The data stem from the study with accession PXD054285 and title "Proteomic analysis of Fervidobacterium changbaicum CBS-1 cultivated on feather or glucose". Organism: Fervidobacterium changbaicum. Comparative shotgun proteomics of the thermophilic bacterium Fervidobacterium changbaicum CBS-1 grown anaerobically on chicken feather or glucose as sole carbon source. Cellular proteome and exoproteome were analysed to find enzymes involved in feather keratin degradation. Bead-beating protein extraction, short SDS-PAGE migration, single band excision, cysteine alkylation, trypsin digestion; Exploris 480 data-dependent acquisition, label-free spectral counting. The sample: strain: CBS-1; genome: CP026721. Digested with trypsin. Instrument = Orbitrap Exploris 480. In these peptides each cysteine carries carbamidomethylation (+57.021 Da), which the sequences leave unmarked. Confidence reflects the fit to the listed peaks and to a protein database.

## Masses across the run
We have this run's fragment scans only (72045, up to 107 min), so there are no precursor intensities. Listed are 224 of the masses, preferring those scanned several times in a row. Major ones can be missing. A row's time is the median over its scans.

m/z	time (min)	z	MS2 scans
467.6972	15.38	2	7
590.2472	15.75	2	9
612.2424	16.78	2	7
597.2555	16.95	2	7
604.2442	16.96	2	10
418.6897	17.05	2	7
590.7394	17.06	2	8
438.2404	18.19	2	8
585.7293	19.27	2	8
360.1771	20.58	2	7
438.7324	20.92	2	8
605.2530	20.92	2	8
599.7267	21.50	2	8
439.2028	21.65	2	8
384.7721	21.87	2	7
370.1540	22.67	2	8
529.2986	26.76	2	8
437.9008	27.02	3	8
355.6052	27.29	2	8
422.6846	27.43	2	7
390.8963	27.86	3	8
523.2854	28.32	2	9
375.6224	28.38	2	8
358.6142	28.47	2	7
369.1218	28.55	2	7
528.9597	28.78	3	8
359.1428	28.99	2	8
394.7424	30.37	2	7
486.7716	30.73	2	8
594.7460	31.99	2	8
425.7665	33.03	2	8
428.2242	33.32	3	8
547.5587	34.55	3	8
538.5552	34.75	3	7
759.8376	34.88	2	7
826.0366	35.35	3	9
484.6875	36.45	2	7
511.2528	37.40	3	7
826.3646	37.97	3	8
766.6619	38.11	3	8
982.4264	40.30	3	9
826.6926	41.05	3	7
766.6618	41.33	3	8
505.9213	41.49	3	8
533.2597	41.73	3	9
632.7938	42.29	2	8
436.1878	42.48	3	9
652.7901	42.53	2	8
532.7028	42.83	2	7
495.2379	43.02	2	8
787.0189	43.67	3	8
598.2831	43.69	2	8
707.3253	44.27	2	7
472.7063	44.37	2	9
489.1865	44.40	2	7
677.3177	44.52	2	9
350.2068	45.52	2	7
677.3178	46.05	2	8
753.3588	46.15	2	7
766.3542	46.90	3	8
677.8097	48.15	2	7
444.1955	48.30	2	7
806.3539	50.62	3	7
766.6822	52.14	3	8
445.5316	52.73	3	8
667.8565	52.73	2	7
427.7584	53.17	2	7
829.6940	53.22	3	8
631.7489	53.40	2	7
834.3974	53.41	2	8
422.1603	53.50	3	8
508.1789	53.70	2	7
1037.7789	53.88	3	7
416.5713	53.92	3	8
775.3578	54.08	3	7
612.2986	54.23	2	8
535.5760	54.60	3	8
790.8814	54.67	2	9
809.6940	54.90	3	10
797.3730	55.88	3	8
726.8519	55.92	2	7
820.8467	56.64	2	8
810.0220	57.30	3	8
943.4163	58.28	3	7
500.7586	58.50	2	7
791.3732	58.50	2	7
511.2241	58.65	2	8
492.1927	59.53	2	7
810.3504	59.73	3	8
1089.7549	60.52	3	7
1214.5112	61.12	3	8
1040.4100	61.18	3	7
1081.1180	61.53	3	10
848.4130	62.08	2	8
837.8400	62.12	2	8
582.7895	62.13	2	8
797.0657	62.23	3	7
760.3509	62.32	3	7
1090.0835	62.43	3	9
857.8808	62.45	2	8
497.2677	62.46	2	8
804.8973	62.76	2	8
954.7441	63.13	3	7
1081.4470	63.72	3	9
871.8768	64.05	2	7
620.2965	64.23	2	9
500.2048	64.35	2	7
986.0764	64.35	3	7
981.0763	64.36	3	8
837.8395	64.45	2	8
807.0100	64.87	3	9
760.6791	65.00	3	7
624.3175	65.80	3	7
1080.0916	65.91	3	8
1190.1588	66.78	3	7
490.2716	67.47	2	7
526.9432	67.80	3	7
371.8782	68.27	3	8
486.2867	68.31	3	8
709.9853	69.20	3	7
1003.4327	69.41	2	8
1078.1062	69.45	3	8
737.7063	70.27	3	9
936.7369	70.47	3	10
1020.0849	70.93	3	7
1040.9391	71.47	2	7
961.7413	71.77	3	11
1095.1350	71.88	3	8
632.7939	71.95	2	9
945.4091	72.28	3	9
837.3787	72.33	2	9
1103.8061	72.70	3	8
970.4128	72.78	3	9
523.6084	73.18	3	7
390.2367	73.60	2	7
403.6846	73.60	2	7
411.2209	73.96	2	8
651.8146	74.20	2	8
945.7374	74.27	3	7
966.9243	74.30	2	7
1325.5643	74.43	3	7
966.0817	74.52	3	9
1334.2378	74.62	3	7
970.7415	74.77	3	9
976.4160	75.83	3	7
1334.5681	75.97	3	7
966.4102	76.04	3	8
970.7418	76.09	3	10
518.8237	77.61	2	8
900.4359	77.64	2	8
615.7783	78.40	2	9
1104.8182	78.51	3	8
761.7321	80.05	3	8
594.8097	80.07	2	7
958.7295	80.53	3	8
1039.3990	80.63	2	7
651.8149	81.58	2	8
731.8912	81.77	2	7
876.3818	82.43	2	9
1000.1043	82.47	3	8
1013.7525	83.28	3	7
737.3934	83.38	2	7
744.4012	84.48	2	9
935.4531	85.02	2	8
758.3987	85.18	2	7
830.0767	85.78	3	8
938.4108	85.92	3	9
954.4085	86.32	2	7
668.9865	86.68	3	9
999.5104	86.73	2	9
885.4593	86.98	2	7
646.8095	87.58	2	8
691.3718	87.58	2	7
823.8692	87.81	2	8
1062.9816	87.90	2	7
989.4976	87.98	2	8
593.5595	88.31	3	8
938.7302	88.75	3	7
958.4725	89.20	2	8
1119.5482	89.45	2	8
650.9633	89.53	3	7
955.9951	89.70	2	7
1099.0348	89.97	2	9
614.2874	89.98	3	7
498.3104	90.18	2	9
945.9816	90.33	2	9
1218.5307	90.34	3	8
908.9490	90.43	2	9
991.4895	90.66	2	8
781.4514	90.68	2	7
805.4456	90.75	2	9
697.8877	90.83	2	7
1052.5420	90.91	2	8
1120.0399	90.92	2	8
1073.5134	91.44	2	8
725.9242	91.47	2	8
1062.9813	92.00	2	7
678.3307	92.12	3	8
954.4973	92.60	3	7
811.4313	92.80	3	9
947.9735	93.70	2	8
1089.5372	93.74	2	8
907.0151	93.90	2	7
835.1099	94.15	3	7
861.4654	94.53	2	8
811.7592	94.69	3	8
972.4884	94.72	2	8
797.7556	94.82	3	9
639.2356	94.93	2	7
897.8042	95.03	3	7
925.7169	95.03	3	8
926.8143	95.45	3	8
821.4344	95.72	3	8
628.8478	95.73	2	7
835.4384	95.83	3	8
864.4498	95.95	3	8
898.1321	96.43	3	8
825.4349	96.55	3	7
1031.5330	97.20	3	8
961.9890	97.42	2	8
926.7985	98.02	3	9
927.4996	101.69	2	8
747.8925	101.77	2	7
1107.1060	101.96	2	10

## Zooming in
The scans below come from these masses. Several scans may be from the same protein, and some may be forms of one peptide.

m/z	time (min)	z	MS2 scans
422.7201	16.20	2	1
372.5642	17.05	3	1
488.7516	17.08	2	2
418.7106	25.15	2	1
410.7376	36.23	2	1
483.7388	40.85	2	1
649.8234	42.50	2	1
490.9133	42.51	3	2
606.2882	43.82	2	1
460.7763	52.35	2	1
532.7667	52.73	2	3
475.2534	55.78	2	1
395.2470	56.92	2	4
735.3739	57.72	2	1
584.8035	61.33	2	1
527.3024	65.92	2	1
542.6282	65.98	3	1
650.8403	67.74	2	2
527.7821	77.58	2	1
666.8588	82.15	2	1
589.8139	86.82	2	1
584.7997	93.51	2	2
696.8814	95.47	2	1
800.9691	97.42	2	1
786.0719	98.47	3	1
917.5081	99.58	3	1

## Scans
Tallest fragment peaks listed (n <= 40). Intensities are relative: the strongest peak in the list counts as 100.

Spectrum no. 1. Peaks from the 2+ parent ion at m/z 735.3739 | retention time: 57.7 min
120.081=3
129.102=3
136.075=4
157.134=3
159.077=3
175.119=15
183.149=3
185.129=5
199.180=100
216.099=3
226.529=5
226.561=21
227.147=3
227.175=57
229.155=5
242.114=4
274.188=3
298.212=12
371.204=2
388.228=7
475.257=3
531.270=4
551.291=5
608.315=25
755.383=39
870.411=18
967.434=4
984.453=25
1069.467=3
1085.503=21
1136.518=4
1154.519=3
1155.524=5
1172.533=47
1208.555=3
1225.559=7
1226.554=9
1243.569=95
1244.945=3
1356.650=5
Assigned peaks:
y1: 175.119
y2: 274.188
y3: 388.228
y4: 551.291
y5: 608.315
y6: 755.383
y7: 870.411
y8: 984.453
y9: 1085.503
y10: 1172.533
y11: 1243.569
y12: 1356.650
b2: 227.175
b3: 298.212
y3-NH3: 371.204
y8-NH3: 967.434
y10-H2O: 1154.519
y11-H2O: 1225.559
a2: 199.180
IA-CO internal: 157.134
AS internal: 159.077
IA internal: 185.129
TN internal: 216.099
Imm-F: 120.081
Imm-Y: 136.075
y11-H2O isotope: 1226.554
Plausible peptides: {"IIASTNDFGYNVR": 0.99}

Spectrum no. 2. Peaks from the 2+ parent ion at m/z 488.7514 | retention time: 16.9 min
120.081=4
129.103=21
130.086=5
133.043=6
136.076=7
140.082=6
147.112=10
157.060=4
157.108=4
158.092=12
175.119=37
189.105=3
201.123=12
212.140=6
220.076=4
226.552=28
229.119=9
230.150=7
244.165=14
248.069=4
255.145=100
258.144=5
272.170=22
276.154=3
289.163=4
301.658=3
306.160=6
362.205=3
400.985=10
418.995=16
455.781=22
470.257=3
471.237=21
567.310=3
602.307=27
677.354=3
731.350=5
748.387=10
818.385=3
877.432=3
Assigned peaks:
y1: 147.112
y3: 362.205
y6: 677.354
y7: 748.387
y8: 877.432
b2: 229.119
y1-H2O: 129.103
y1-NH3: 130.086
y2-NH3: 258.144
y7-NH3: 731.350
a2: 201.123
Plausible peptides: {"VEASIDSQK": 0.90}

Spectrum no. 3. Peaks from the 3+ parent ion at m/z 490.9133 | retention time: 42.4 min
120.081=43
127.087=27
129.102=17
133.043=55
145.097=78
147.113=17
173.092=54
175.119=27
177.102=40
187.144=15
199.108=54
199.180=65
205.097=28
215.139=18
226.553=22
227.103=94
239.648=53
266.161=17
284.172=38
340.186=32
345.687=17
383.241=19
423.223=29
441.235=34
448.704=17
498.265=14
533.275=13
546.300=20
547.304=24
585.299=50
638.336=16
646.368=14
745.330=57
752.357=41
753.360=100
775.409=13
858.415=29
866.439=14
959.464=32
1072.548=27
Assigned peaks:
y1: 147.113
y2: 284.172
y3: 383.241
y4: 498.265
y5: 585.299
y6: 745.330
y7: 858.415
y8: 959.464
y9: 1072.548
b2: 173.092
y1-H2O: 129.102
y2-H2O: 266.161
a2: 145.097
PEL internal: 340.186
TPEL internal: 441.235
Imm-C(cam): 133.043
Plausible peptides: {"ATPELTLCSDVHK": 0.99}

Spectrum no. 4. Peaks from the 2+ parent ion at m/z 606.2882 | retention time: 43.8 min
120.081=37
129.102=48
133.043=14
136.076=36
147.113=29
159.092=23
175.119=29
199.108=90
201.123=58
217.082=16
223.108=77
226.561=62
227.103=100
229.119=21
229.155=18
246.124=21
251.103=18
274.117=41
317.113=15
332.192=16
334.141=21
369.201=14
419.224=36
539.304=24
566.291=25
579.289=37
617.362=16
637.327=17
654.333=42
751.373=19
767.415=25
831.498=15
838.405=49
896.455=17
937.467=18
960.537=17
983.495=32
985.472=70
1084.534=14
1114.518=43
Assigned peaks:
y1: 147.113
y3: 332.192
y4: 419.224
y5: 566.291
y6: 637.327
y7: 751.373
y8: 838.405
y9: 985.472
y10: 1114.518
b2: 227.103
y1-H2O: 129.102
a2: 199.108
Imm-F: 120.081
Plausible peptides: {"PEFSNAFSGQK": 0.99}

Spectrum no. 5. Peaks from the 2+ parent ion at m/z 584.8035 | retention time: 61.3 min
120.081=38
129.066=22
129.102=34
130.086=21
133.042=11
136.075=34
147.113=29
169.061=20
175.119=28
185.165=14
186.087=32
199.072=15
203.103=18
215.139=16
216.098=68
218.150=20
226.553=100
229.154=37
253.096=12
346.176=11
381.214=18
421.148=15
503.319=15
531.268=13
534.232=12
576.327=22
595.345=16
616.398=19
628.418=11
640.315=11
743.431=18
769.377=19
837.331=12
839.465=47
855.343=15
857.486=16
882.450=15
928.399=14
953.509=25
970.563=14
Assigned peaks:
y1: 147.113
y2: 218.150
y3: 381.214
y5: 595.345
y7: 839.465
y8: 953.509
b2: 216.098
y1-H2O: 129.102
y1-NH3: 130.086
b2-NH3: 199.072
PFT internal: 346.176
Imm-F: 120.081
Imm-Y: 136.075
Plausible peptides: {"TNNPFTLYAK": 0.99}

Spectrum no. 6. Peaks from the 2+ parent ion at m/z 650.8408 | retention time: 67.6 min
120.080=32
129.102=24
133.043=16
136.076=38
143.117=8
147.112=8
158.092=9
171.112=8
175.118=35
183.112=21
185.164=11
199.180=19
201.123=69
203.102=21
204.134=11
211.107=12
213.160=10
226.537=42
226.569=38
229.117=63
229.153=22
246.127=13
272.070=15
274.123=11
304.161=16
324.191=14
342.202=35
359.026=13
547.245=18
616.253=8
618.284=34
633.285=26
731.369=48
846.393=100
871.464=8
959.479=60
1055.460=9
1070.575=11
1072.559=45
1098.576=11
Assigned peaks:
y1: 175.118
y2: 304.161
y4: 547.245
y5: 618.284
y6: 731.369
y7: 846.393
y8: 959.479
y9: 1072.559
b2: 229.117
b3: 342.202
y1-NH3: 158.092
b2-H2O: 211.107
b3-H2O: 324.191
a2: 201.123
VL-CO internal: 185.164
VL internal: 213.160
Plausible peptides: {"EVLLDIANEER": 0.90, "EVLIDIANEER": 0.10}
Leucine and isoleucine cannot be told apart here.

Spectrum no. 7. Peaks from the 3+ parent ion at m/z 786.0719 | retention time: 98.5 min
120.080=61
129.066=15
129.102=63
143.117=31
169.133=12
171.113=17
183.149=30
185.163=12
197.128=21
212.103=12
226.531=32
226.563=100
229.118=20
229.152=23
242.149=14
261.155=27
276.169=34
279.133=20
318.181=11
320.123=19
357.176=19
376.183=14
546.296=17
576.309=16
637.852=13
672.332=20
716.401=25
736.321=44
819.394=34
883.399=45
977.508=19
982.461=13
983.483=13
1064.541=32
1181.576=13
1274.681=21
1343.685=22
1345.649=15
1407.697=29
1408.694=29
Assigned peaks:
y3: 261.155
y4: 376.183
y8: 736.321
y9: 883.399
y10: 982.461
y14: 1407.697
b2: 129.066
b3: 242.149
b4: 357.176
y1-H2O: 129.102
y8-CH4SO: 672.332
y9-CH4SO: 819.394
y14-CH4SO: 1343.685
FGI internal: 318.181
DFG internal: 320.123
Imm-F: 120.080
y14 isotope: 1408.694
Plausible peptides: {"GALDFGIFKPNLTVFGGM(ox)VDGGK": 0.90}

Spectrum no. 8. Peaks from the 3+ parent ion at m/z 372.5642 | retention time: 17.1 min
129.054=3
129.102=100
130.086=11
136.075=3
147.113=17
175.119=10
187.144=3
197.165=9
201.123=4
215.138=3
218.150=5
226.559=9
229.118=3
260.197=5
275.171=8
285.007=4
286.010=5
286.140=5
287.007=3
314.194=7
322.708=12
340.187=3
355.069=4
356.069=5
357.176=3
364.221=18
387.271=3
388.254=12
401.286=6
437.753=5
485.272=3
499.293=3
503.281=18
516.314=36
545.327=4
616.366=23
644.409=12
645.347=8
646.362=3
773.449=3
Assigned peaks:
y1: 175.119
y3: 387.271
y4: 516.314
y6: 773.449
y7²⁺: 437.753
Plausible peptides: {"KLTKEELVR": 0.98}

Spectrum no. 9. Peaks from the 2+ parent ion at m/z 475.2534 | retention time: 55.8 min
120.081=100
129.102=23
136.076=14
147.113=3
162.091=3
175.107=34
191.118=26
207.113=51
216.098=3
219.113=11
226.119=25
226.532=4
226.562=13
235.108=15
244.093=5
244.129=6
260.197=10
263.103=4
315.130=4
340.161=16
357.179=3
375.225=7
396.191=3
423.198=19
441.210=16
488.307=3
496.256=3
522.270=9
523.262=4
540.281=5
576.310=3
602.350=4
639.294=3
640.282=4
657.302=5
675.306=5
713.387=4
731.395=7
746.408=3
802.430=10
Assigned peaks:
y2: 260.197
y3: 375.225
y4: 488.307
y5: 602.350
y6: 731.395
y7: 802.430
b2: 219.113
y6-H2O: 713.387
a2: 191.118
AEN internal: 315.130
ENL internal: 357.179
Imm-F: 120.081
Plausible peptides: {"FAENLDKL": 0.95}

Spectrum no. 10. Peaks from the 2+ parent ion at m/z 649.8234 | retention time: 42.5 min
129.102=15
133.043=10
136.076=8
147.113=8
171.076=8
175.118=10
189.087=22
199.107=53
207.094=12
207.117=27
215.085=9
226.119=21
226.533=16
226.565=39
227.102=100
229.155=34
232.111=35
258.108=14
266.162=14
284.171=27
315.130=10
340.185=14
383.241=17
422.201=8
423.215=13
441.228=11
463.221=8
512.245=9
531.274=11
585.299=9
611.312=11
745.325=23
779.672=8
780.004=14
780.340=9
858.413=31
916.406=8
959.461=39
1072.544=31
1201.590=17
Against scan 3, this peptide measures about 172.09 Da lighter. Shared peaks include scan 3's y1, y2, y3, y5, y6, y7, y8 and y9.
Assigned peaks:
y1: 147.113
y2: 284.171
y3: 383.241
y5: 585.299
y6: 745.325
y7: 858.413
y8: 959.461
y9: 1072.544
y10: 1201.590
b2: 227.102
b3: 340.185
b8: 916.406
y1-H2O: 129.102
y2-H2O: 266.162
a2: 199.107
Imm-C(cam): 133.043
Plausible peptides: {"PELTLCSDVHK": 0.99}

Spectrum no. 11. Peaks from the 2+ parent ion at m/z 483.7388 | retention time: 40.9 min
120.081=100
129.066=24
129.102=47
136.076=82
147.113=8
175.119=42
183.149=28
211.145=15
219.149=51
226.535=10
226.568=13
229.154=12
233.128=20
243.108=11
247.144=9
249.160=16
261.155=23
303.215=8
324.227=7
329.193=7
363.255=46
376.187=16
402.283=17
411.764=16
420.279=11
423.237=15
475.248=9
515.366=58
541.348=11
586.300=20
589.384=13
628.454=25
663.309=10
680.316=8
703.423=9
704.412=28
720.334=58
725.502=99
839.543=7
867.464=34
Assigned peaks:
y1: 147.113
y3: 261.155
y4: 376.187
y5: 475.248
y7: 663.309
y8: 720.334
b2: 247.144
y1-H2O: 129.102
a2: 219.149
Imm-F: 120.081
Plausible peptides: {"VFGGMVDGGK": 0.99}

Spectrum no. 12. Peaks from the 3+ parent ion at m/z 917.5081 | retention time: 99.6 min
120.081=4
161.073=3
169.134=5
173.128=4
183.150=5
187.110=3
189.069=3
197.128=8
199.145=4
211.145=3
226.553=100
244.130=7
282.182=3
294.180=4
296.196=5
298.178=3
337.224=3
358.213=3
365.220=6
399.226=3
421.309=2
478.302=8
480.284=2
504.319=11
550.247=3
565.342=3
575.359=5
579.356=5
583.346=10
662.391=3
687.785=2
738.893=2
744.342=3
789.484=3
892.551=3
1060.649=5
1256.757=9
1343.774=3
Assigned peaks:
y2: 294.180
y4: 504.319
y5: 575.359
y7: 789.484
y10: 1060.649
y12: 1256.757
y13: 1343.774
b2: 189.069
a2: 161.073
Imm-F: 120.081
Plausible peptides: {"GMVTAYDVILSGSLSPVTGLTLAPIFK": 0.90}

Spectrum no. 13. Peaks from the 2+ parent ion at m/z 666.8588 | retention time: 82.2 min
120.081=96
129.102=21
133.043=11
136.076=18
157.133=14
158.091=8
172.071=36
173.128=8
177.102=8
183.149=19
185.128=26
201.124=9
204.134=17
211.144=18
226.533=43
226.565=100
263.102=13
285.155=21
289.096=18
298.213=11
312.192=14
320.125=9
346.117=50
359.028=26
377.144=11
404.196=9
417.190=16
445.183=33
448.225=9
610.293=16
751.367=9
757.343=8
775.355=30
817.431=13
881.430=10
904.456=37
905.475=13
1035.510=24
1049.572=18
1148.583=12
Assigned peaks:
y3: 448.225
y7: 817.431
y8: 904.456
y9: 1035.510
y10: 1148.583
b2: 185.128
b3: 298.213
y1-NH3: 158.091
a2: 157.133
Plausible peptides: {"IAIMSAANIWSR": 0.90}

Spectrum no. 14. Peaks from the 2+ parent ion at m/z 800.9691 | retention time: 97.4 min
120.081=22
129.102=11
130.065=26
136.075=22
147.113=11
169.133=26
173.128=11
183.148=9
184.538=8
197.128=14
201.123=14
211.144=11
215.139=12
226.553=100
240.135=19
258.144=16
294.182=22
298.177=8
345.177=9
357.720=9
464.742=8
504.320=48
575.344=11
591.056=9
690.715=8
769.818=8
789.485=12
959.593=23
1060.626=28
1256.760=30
Compared with scan 12, the neutral mass is about 1149.58 Da lighter. Recurring here: scan 12's y2, y4, y7 and y12.
Assigned peaks:
y1: 147.113
y2: 294.182
y4: 504.320
y7: 789.485
y9: 959.593
y12: 1256.760
b3: 258.144
b4: 345.177
y1-H2O: 129.102
b3-H2O: 240.135
PV-CO internal: 169.133
SL-CO internal: 173.128
PI-CO internal: 183.148
PV internal: 197.128
SL internal: 201.123
PI internal: 211.144
LT internal: 215.139
LSP internal: 298.177
Imm-F: 120.081
Plausible peptides: {"GSLSPVTGLTLAPIFK": 0.99}

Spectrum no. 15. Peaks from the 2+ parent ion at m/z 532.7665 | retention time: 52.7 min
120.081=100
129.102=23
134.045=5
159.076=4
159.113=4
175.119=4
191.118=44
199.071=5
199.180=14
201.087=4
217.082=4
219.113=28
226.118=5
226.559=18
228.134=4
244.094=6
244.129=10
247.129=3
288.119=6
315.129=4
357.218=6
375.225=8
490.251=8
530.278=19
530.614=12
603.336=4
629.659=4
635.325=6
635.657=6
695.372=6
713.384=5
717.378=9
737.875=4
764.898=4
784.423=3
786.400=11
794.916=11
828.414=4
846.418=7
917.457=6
Relative to scan 9, the neutral mass is about 115.03 Da heavier. Recurring here: scan 9's b2. Moved by the same mass: scan 9's y2 to 375.225 (y3 here), y3 to 490.251 (y4 here), y4 to 603.336 (y5 here), y5 to 717.378 (y6 here), y6 to 846.418 (y7 here).
Assigned peaks:
y1: 134.045
y2: 247.129
y3: 375.225
y4: 490.251
y5: 603.336
y6: 717.378
y7: 846.418
y8: 917.457
b2: 219.113
y7-H2O: 828.414
a2: 191.118
AE internal: 201.087
NL internal: 228.134
EN internal: 244.094
DK internal: 244.129
AEN internal: 315.129
Imm-F: 120.081
Plausible peptides: {"FAENLDKLD": 0.99}

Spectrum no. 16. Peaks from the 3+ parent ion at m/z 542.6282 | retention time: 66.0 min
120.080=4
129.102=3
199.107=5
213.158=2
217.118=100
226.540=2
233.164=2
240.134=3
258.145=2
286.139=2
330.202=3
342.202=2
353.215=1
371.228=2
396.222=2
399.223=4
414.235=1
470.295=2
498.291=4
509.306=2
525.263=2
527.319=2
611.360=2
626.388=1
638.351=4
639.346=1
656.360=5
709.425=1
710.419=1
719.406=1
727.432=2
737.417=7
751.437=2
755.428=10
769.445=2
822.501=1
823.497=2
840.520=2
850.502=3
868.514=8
Assigned peaks:
y1-H2O: 129.102
a2: 233.164
Imm-F: 120.080
Plausible peptides: {"LFTNATIYIHAAYK": 0.50}

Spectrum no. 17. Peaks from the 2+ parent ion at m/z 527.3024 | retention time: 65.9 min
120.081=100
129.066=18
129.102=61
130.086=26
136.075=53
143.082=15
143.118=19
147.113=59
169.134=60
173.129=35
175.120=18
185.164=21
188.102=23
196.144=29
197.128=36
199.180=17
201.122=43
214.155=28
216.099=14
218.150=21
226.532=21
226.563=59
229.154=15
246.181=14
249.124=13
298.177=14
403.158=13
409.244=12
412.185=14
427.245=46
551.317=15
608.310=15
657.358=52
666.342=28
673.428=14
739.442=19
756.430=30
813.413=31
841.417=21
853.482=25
Assigned peaks:
y1: 147.113
y2: 246.181
y3: 409.244
y5: 657.358
y6: 756.430
y7: 853.482
y7²⁺: 427.245
b2: 201.122
b3: 298.177
y1-H2O: 129.102
y1-NH3: 130.086
y2-NH3: 229.154
a2: 173.129
PV-CO internal: 169.134
PV internal: 197.128
TF internal: 249.124
TFY internal: 412.185
PVTFY internal: 608.310
Imm-F: 120.081
Imm-Y: 136.075
Plausible peptides: {"LSPVTFYVK": 0.99}

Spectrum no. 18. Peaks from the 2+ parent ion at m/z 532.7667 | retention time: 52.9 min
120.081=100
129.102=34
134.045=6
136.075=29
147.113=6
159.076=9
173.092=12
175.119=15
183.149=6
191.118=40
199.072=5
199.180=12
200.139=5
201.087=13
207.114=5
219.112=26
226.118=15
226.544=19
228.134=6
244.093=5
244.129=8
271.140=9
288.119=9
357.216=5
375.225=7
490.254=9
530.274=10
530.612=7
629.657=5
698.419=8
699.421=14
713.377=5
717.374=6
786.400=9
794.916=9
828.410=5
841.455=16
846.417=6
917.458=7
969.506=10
Same precursor as scan 15 and at about the same time. Shared peaks include that scan's b2, y1, y3, y4, y6, y7 and y8.
Assigned peaks:
y1: 134.045
y3: 375.225
y4: 490.254
y6: 717.374
y7: 846.417
y8: 917.458
b2: 219.112
y3-H2O: 357.216
y7-H2O: 828.410
a2: 191.118
AE-CO internal: 173.092
NL-CO internal: 200.139
AE internal: 201.087
NL internal: 228.134
EN internal: 244.093
DK internal: 244.129
Imm-F: 120.081
Plausible peptides: {"FAENLDKLD": 0.99}

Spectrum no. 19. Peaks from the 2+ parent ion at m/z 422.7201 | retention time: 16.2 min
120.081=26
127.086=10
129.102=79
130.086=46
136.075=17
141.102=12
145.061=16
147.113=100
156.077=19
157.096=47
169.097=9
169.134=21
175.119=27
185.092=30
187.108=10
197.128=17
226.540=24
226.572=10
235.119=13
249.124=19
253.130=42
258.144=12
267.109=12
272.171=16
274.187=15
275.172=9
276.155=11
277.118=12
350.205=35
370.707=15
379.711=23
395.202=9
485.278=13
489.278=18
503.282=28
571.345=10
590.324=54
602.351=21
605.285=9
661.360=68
Assigned peaks:
y1: 147.113
b2: 267.109
y1-H2O: 129.102
y1-NH3: 130.086
Imm-F: 120.081
Plausible peptides: {"HEFGAGVK": 0.30}

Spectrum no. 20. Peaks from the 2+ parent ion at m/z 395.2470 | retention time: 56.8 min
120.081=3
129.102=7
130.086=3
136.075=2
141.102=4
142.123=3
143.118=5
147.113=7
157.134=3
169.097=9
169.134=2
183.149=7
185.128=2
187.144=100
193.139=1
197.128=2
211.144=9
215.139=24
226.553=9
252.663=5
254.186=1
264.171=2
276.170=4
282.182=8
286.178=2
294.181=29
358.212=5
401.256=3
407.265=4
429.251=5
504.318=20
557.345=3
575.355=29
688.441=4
Compared with scan 14, this peptide measures about 811.44 Da lighter. Shared peaks include that scan's y1, y2 and y4.
Assigned peaks:
y1: 147.113
y2: 294.181
y3: 407.265
y4: 504.318
y4²⁺: 252.663
y5: 575.355
y6: 688.441
b2: 215.139
b3: 286.178
y1-H2O: 129.102
y1-NH3: 130.086
y2-H2O: 276.170
b2-H2O: 197.128
a2: 187.144
AP-CO internal: 141.102
LA-CO internal: 157.134
AP internal: 169.097
PI-CO internal: 183.149
LA internal: 185.128
PI internal: 211.144
LAP internal: 282.182
PIF internal: 358.212
APIF internal: 429.251
Imm-F: 120.081
Plausible peptides: {"TLAPIFK": 0.99}

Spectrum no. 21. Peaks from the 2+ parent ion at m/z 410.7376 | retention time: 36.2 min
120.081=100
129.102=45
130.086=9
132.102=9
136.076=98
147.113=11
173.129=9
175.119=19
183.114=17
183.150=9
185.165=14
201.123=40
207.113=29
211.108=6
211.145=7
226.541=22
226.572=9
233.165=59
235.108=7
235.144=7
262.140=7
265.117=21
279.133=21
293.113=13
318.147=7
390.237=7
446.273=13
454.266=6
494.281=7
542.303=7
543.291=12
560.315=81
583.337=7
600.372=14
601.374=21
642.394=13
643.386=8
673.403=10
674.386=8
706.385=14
Assigned peaks:
y1: 175.119
y4: 446.273
y5: 560.315
y6: 673.403
y5-H2O: 542.303
y5-NH3: 543.291
a2: 233.165
Imm-F: 120.081
Plausible peptides: {"FINTIGR": 0.98}

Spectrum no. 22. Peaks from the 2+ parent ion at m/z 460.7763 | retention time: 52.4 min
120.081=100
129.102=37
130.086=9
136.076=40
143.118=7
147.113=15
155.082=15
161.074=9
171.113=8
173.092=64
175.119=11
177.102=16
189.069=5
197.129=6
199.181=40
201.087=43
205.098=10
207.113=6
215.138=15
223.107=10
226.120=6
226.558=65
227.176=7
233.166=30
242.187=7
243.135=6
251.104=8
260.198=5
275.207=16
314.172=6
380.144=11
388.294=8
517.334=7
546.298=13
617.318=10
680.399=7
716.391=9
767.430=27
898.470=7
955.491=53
Assigned peaks:
y1: 147.113
y2: 260.198
b2: 251.104
y1-H2O: 129.102
y1-NH3: 130.086
y2-H2O: 242.187
a2: 223.107
Imm-Y: 136.076
Plausible peptides: {"YSTPVLLK": 0.35}

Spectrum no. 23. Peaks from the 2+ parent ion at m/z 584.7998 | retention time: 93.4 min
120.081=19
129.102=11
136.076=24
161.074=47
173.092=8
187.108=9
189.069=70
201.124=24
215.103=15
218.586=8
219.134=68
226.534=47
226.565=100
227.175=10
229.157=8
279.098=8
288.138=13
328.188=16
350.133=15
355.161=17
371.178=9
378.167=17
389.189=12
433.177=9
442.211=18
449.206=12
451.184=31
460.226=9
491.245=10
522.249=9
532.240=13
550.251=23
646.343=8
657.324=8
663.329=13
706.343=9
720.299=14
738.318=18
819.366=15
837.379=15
Assigned peaks:
y2: 219.134
b2: 189.069
b3: 288.138
b4: 389.189
b5: 460.226
b7: 738.318
b8: 837.379
y2-H2O: 201.124
b4-H2O: 371.178
b5-H2O: 442.211
b7-H2O: 720.299
b8-H2O: 819.366
a2: 161.074
TA internal: 173.092
DV-CO internal: 187.108
DV internal: 215.103
IL internal: 227.175
YD internal: 279.098
DVI internal: 328.188
AYD internal: 350.133
YDV internal: 378.167
AYDV internal: 449.206
TAYD internal: 451.184
Imm-Y: 136.076
Plausible peptides: {"GMVTAYDVILS": 0.99}

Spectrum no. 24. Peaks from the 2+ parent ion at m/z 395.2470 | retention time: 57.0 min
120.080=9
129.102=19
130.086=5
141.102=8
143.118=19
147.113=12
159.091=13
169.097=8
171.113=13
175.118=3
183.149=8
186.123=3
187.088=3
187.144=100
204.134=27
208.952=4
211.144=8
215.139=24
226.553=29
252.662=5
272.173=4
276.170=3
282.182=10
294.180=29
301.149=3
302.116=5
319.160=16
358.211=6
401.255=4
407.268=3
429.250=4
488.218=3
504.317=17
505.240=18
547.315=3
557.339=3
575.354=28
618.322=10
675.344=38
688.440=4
The same precursor as scan 20 and at about the same time. Recurring here: that scan's b2, y1, y2, y3, y4, y4²⁺, y5 and y6.
Assigned peaks:
y1: 147.113
y2: 294.180
y3: 407.268
y4: 504.317
y4²⁺: 252.662
y5: 575.354
y6: 688.440
b2: 215.139
y1-H2O: 129.102
y1-NH3: 130.086
y2-H2O: 276.170
a2: 187.144
AP-CO internal: 141.102
AP internal: 169.097
PI-CO internal: 183.149
PI internal: 211.144
LAP internal: 282.182
PIF internal: 358.211
APIF internal: 429.250
Imm-F: 120.080
Plausible peptides: {"TLAPIFK": 0.99}

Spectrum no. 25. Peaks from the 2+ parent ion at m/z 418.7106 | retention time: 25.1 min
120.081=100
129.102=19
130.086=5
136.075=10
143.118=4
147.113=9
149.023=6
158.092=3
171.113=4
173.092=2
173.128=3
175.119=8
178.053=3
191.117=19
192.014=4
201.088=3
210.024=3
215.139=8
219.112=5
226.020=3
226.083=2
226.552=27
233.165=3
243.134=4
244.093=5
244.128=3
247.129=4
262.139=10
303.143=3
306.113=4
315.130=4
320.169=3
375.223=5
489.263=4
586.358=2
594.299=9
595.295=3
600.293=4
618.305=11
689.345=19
Relative to scan 9, the neutral mass is about 113.09 Da lighter. Recurring here: scan 9's b2. Moved by the same mass: that scan's y2 to 147.113 (y1 here), y3 to 262.139 (y2 here), y4 to 375.223 (y3 here), y5 to 489.263 (y4 here), y6 to 618.305 (y5 here).
Assigned peaks:
y1: 147.113
y2: 262.139
y3: 375.223
y4: 489.263
y5: 618.305
y6: 689.345
b2: 219.112
y1-H2O: 129.102
y1-NH3: 130.086
y2-H2O: 244.128
y5-H2O: 600.293
a2: 191.117
AE-CO internal: 173.092
AE internal: 201.088
EN-H2O internal: 226.083
EN internal: 244.093
AEN internal: 315.130
Imm-F: 120.081
Plausible peptides: {"FAENLDK": 0.99}

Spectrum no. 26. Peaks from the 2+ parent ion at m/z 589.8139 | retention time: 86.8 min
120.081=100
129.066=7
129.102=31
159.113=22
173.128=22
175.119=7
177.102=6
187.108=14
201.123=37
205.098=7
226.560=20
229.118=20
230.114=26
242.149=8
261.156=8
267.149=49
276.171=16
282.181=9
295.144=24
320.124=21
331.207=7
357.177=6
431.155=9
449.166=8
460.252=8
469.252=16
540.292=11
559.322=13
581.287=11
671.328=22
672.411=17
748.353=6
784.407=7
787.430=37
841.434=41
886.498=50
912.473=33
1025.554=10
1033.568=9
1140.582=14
Assigned peaks:
y2: 230.114
b2: 129.066
b3: 242.149
b4: 357.177
DFG internal: 320.124
Imm-F: 120.081
Plausible peptides: {"GALDFGIFKPN": 0.45}

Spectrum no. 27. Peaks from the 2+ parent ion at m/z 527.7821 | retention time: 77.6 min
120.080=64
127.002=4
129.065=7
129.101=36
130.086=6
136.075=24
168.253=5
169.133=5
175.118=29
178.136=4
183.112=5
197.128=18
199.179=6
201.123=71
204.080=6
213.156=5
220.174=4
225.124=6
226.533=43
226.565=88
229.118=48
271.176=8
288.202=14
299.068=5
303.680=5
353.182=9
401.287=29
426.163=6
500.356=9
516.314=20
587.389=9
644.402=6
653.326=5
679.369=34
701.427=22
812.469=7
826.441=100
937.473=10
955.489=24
Assigned peaks:
y1: 175.118
y2: 288.202
y3: 401.287
y4: 516.314
y5: 679.369
y6: 826.441
y7: 955.489
b2: 229.118
y2-NH3: 271.176
y7-H2O: 937.473
a2: 201.123
FYD internal: 426.163
Imm-F: 120.080
Imm-Y: 136.075
Plausible peptides: {"VEFYDIIR": 0.99}

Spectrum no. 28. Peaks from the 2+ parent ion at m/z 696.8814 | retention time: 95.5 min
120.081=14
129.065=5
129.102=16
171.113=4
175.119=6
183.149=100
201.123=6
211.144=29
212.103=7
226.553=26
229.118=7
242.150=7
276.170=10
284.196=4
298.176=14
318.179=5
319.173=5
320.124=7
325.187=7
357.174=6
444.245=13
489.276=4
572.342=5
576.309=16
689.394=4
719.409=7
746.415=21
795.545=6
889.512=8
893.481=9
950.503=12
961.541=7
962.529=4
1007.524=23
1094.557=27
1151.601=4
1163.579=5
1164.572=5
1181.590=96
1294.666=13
Relative to scan 7, the neutral mass is about 963.45 Da lighter. The peaks in common include that scan's b2, b3 and b4. Moved by the same mass: scan 7's y14 to 444.245 (y4 here).
Assigned peaks:
y4: 444.245
y5: 572.342
y6: 719.409
y8: 889.512
y10: 1151.601
y10²⁺: 576.309
b2: 129.065
b3: 242.150
b4: 357.174
Imm-F: 120.081
Plausible peptides: {"GALDFGIFKPNLT": 0.90}

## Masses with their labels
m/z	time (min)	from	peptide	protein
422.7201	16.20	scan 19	HEFGAGVK (only a guess)	Uncharacterized protein (A0AAE5XCQ6), if the peptide is right
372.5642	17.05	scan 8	KLTKEELVR	Rubrerythrin (A0ABX5QPG1)
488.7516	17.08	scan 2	VEASIDSQK	Uncharacterized protein (A0AAE5XB03)
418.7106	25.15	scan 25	FAENLDK	Uncharacterized protein (A0AAE5XCQ6)
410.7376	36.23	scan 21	FINTIGR	MBL fold metallo-hydrolase (A0ABX5QPI1)
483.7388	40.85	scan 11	VFGGMVDGGK	Uncharacterized protein (A0AAE5XCQ6)
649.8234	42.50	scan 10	PELTLCSDVHK	Uncharacterized protein (A0AAE5XCQ6)
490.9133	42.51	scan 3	ATPELTLCSDVHK	Uncharacterized protein (A0AAE5XCQ6)
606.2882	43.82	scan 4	PEFSNAFSGQK	Rubrerythrin (A0ABX5QPG1)
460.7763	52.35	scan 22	YSTPVLLK (only a guess)	MBL fold metallo-hydrolase (A0ABX5QPI1), if the peptide is right
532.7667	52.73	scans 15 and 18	FAENLDKLD	Uncharacterized protein (A0AAE5XCQ6)
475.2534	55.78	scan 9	FAENLDKL	Uncharacterized protein (A0AAE5XCQ6)
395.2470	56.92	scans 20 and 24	TLAPIFK	Uncharacterized protein (A0AAE5XCQ6)
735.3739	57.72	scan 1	IIASTNDFGYNVR	Uncharacterized protein (A0AAE5XCQ6)
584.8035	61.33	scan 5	TNNPFTLYAK	Uncharacterized protein (A0AAE5XCQ6)
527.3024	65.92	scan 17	LSPVTFYVK	Uncharacterized protein (A0AAE5XCQ6)
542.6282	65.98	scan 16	LFTNATIYIHAAYK (uncertain)	MBL fold metallo-hydrolase (A0ABX5QPI1), if the peptide is right
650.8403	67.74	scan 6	EVLLDIANEER	Rubrerythrin (A0ABX5QPG1)
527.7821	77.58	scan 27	VEFYDIIR	MBL fold metallo-hydrolase (A0ABX5QPI1)
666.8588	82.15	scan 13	IAIMSAANIWSR	Uncharacterized protein (A0AAE5XB03)
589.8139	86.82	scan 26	GALDFGIFKPN (only a guess)	Uncharacterized protein (A0AAE5XCQ6), if the peptide is right
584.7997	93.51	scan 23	GMVTAYDVILS	Uncharacterized protein (A0AAE5XCQ6)
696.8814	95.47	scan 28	GALDFGIFKPNLT	Uncharacterized protein (A0AAE5XCQ6)
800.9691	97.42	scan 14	GSLSPVTGLTLAPIFK	Uncharacterized protein (A0AAE5XCQ6)
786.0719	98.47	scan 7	GALDFGIFKPNLTVFGGM(ox)VDGGK	Uncharacterized protein (A0AAE5XCQ6)
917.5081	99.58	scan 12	GMVTAYDVILSGSLSPVTGLTLAPIFK	Uncharacterized protein (A0AAE5XCQ6)

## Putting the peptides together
- Scans 1, 3, 5, 7, 9, 10, 11, 12, 14, 15, 17, 18, 20, 23, 24, 25 and 28: 15 peptides of Uncharacterized protein (CBS1_07155, A0AAE5XCQ6). These scans cover residues 199-257, 314-322, 330-339 and 375-400 of its 445 residues. Scans 19 and 26 may belong here too.
- Scans 2 and 13: 2 peptides of Uncharacterized protein (CBS1_03620, A0AAE5XB03). These scans cover residues 45-53 and 56-67 of its 156 residues.
- Scans 4, 6 and 8: 3 peptides of Rubrerythrin (CBS1_00310, A0ABX5QPG1). These scans cover residues 2-12, 16-24 and 54-64 of its 115 residues.
- Scans 21 and 27: 2 peptides of MBL fold metallo-hydrolase (CBS1_00440, A0ABX5QPI1). These scans cover residues 168-175 and 185-191 of its 212 residues. Scans 16 and 22 may belong here too.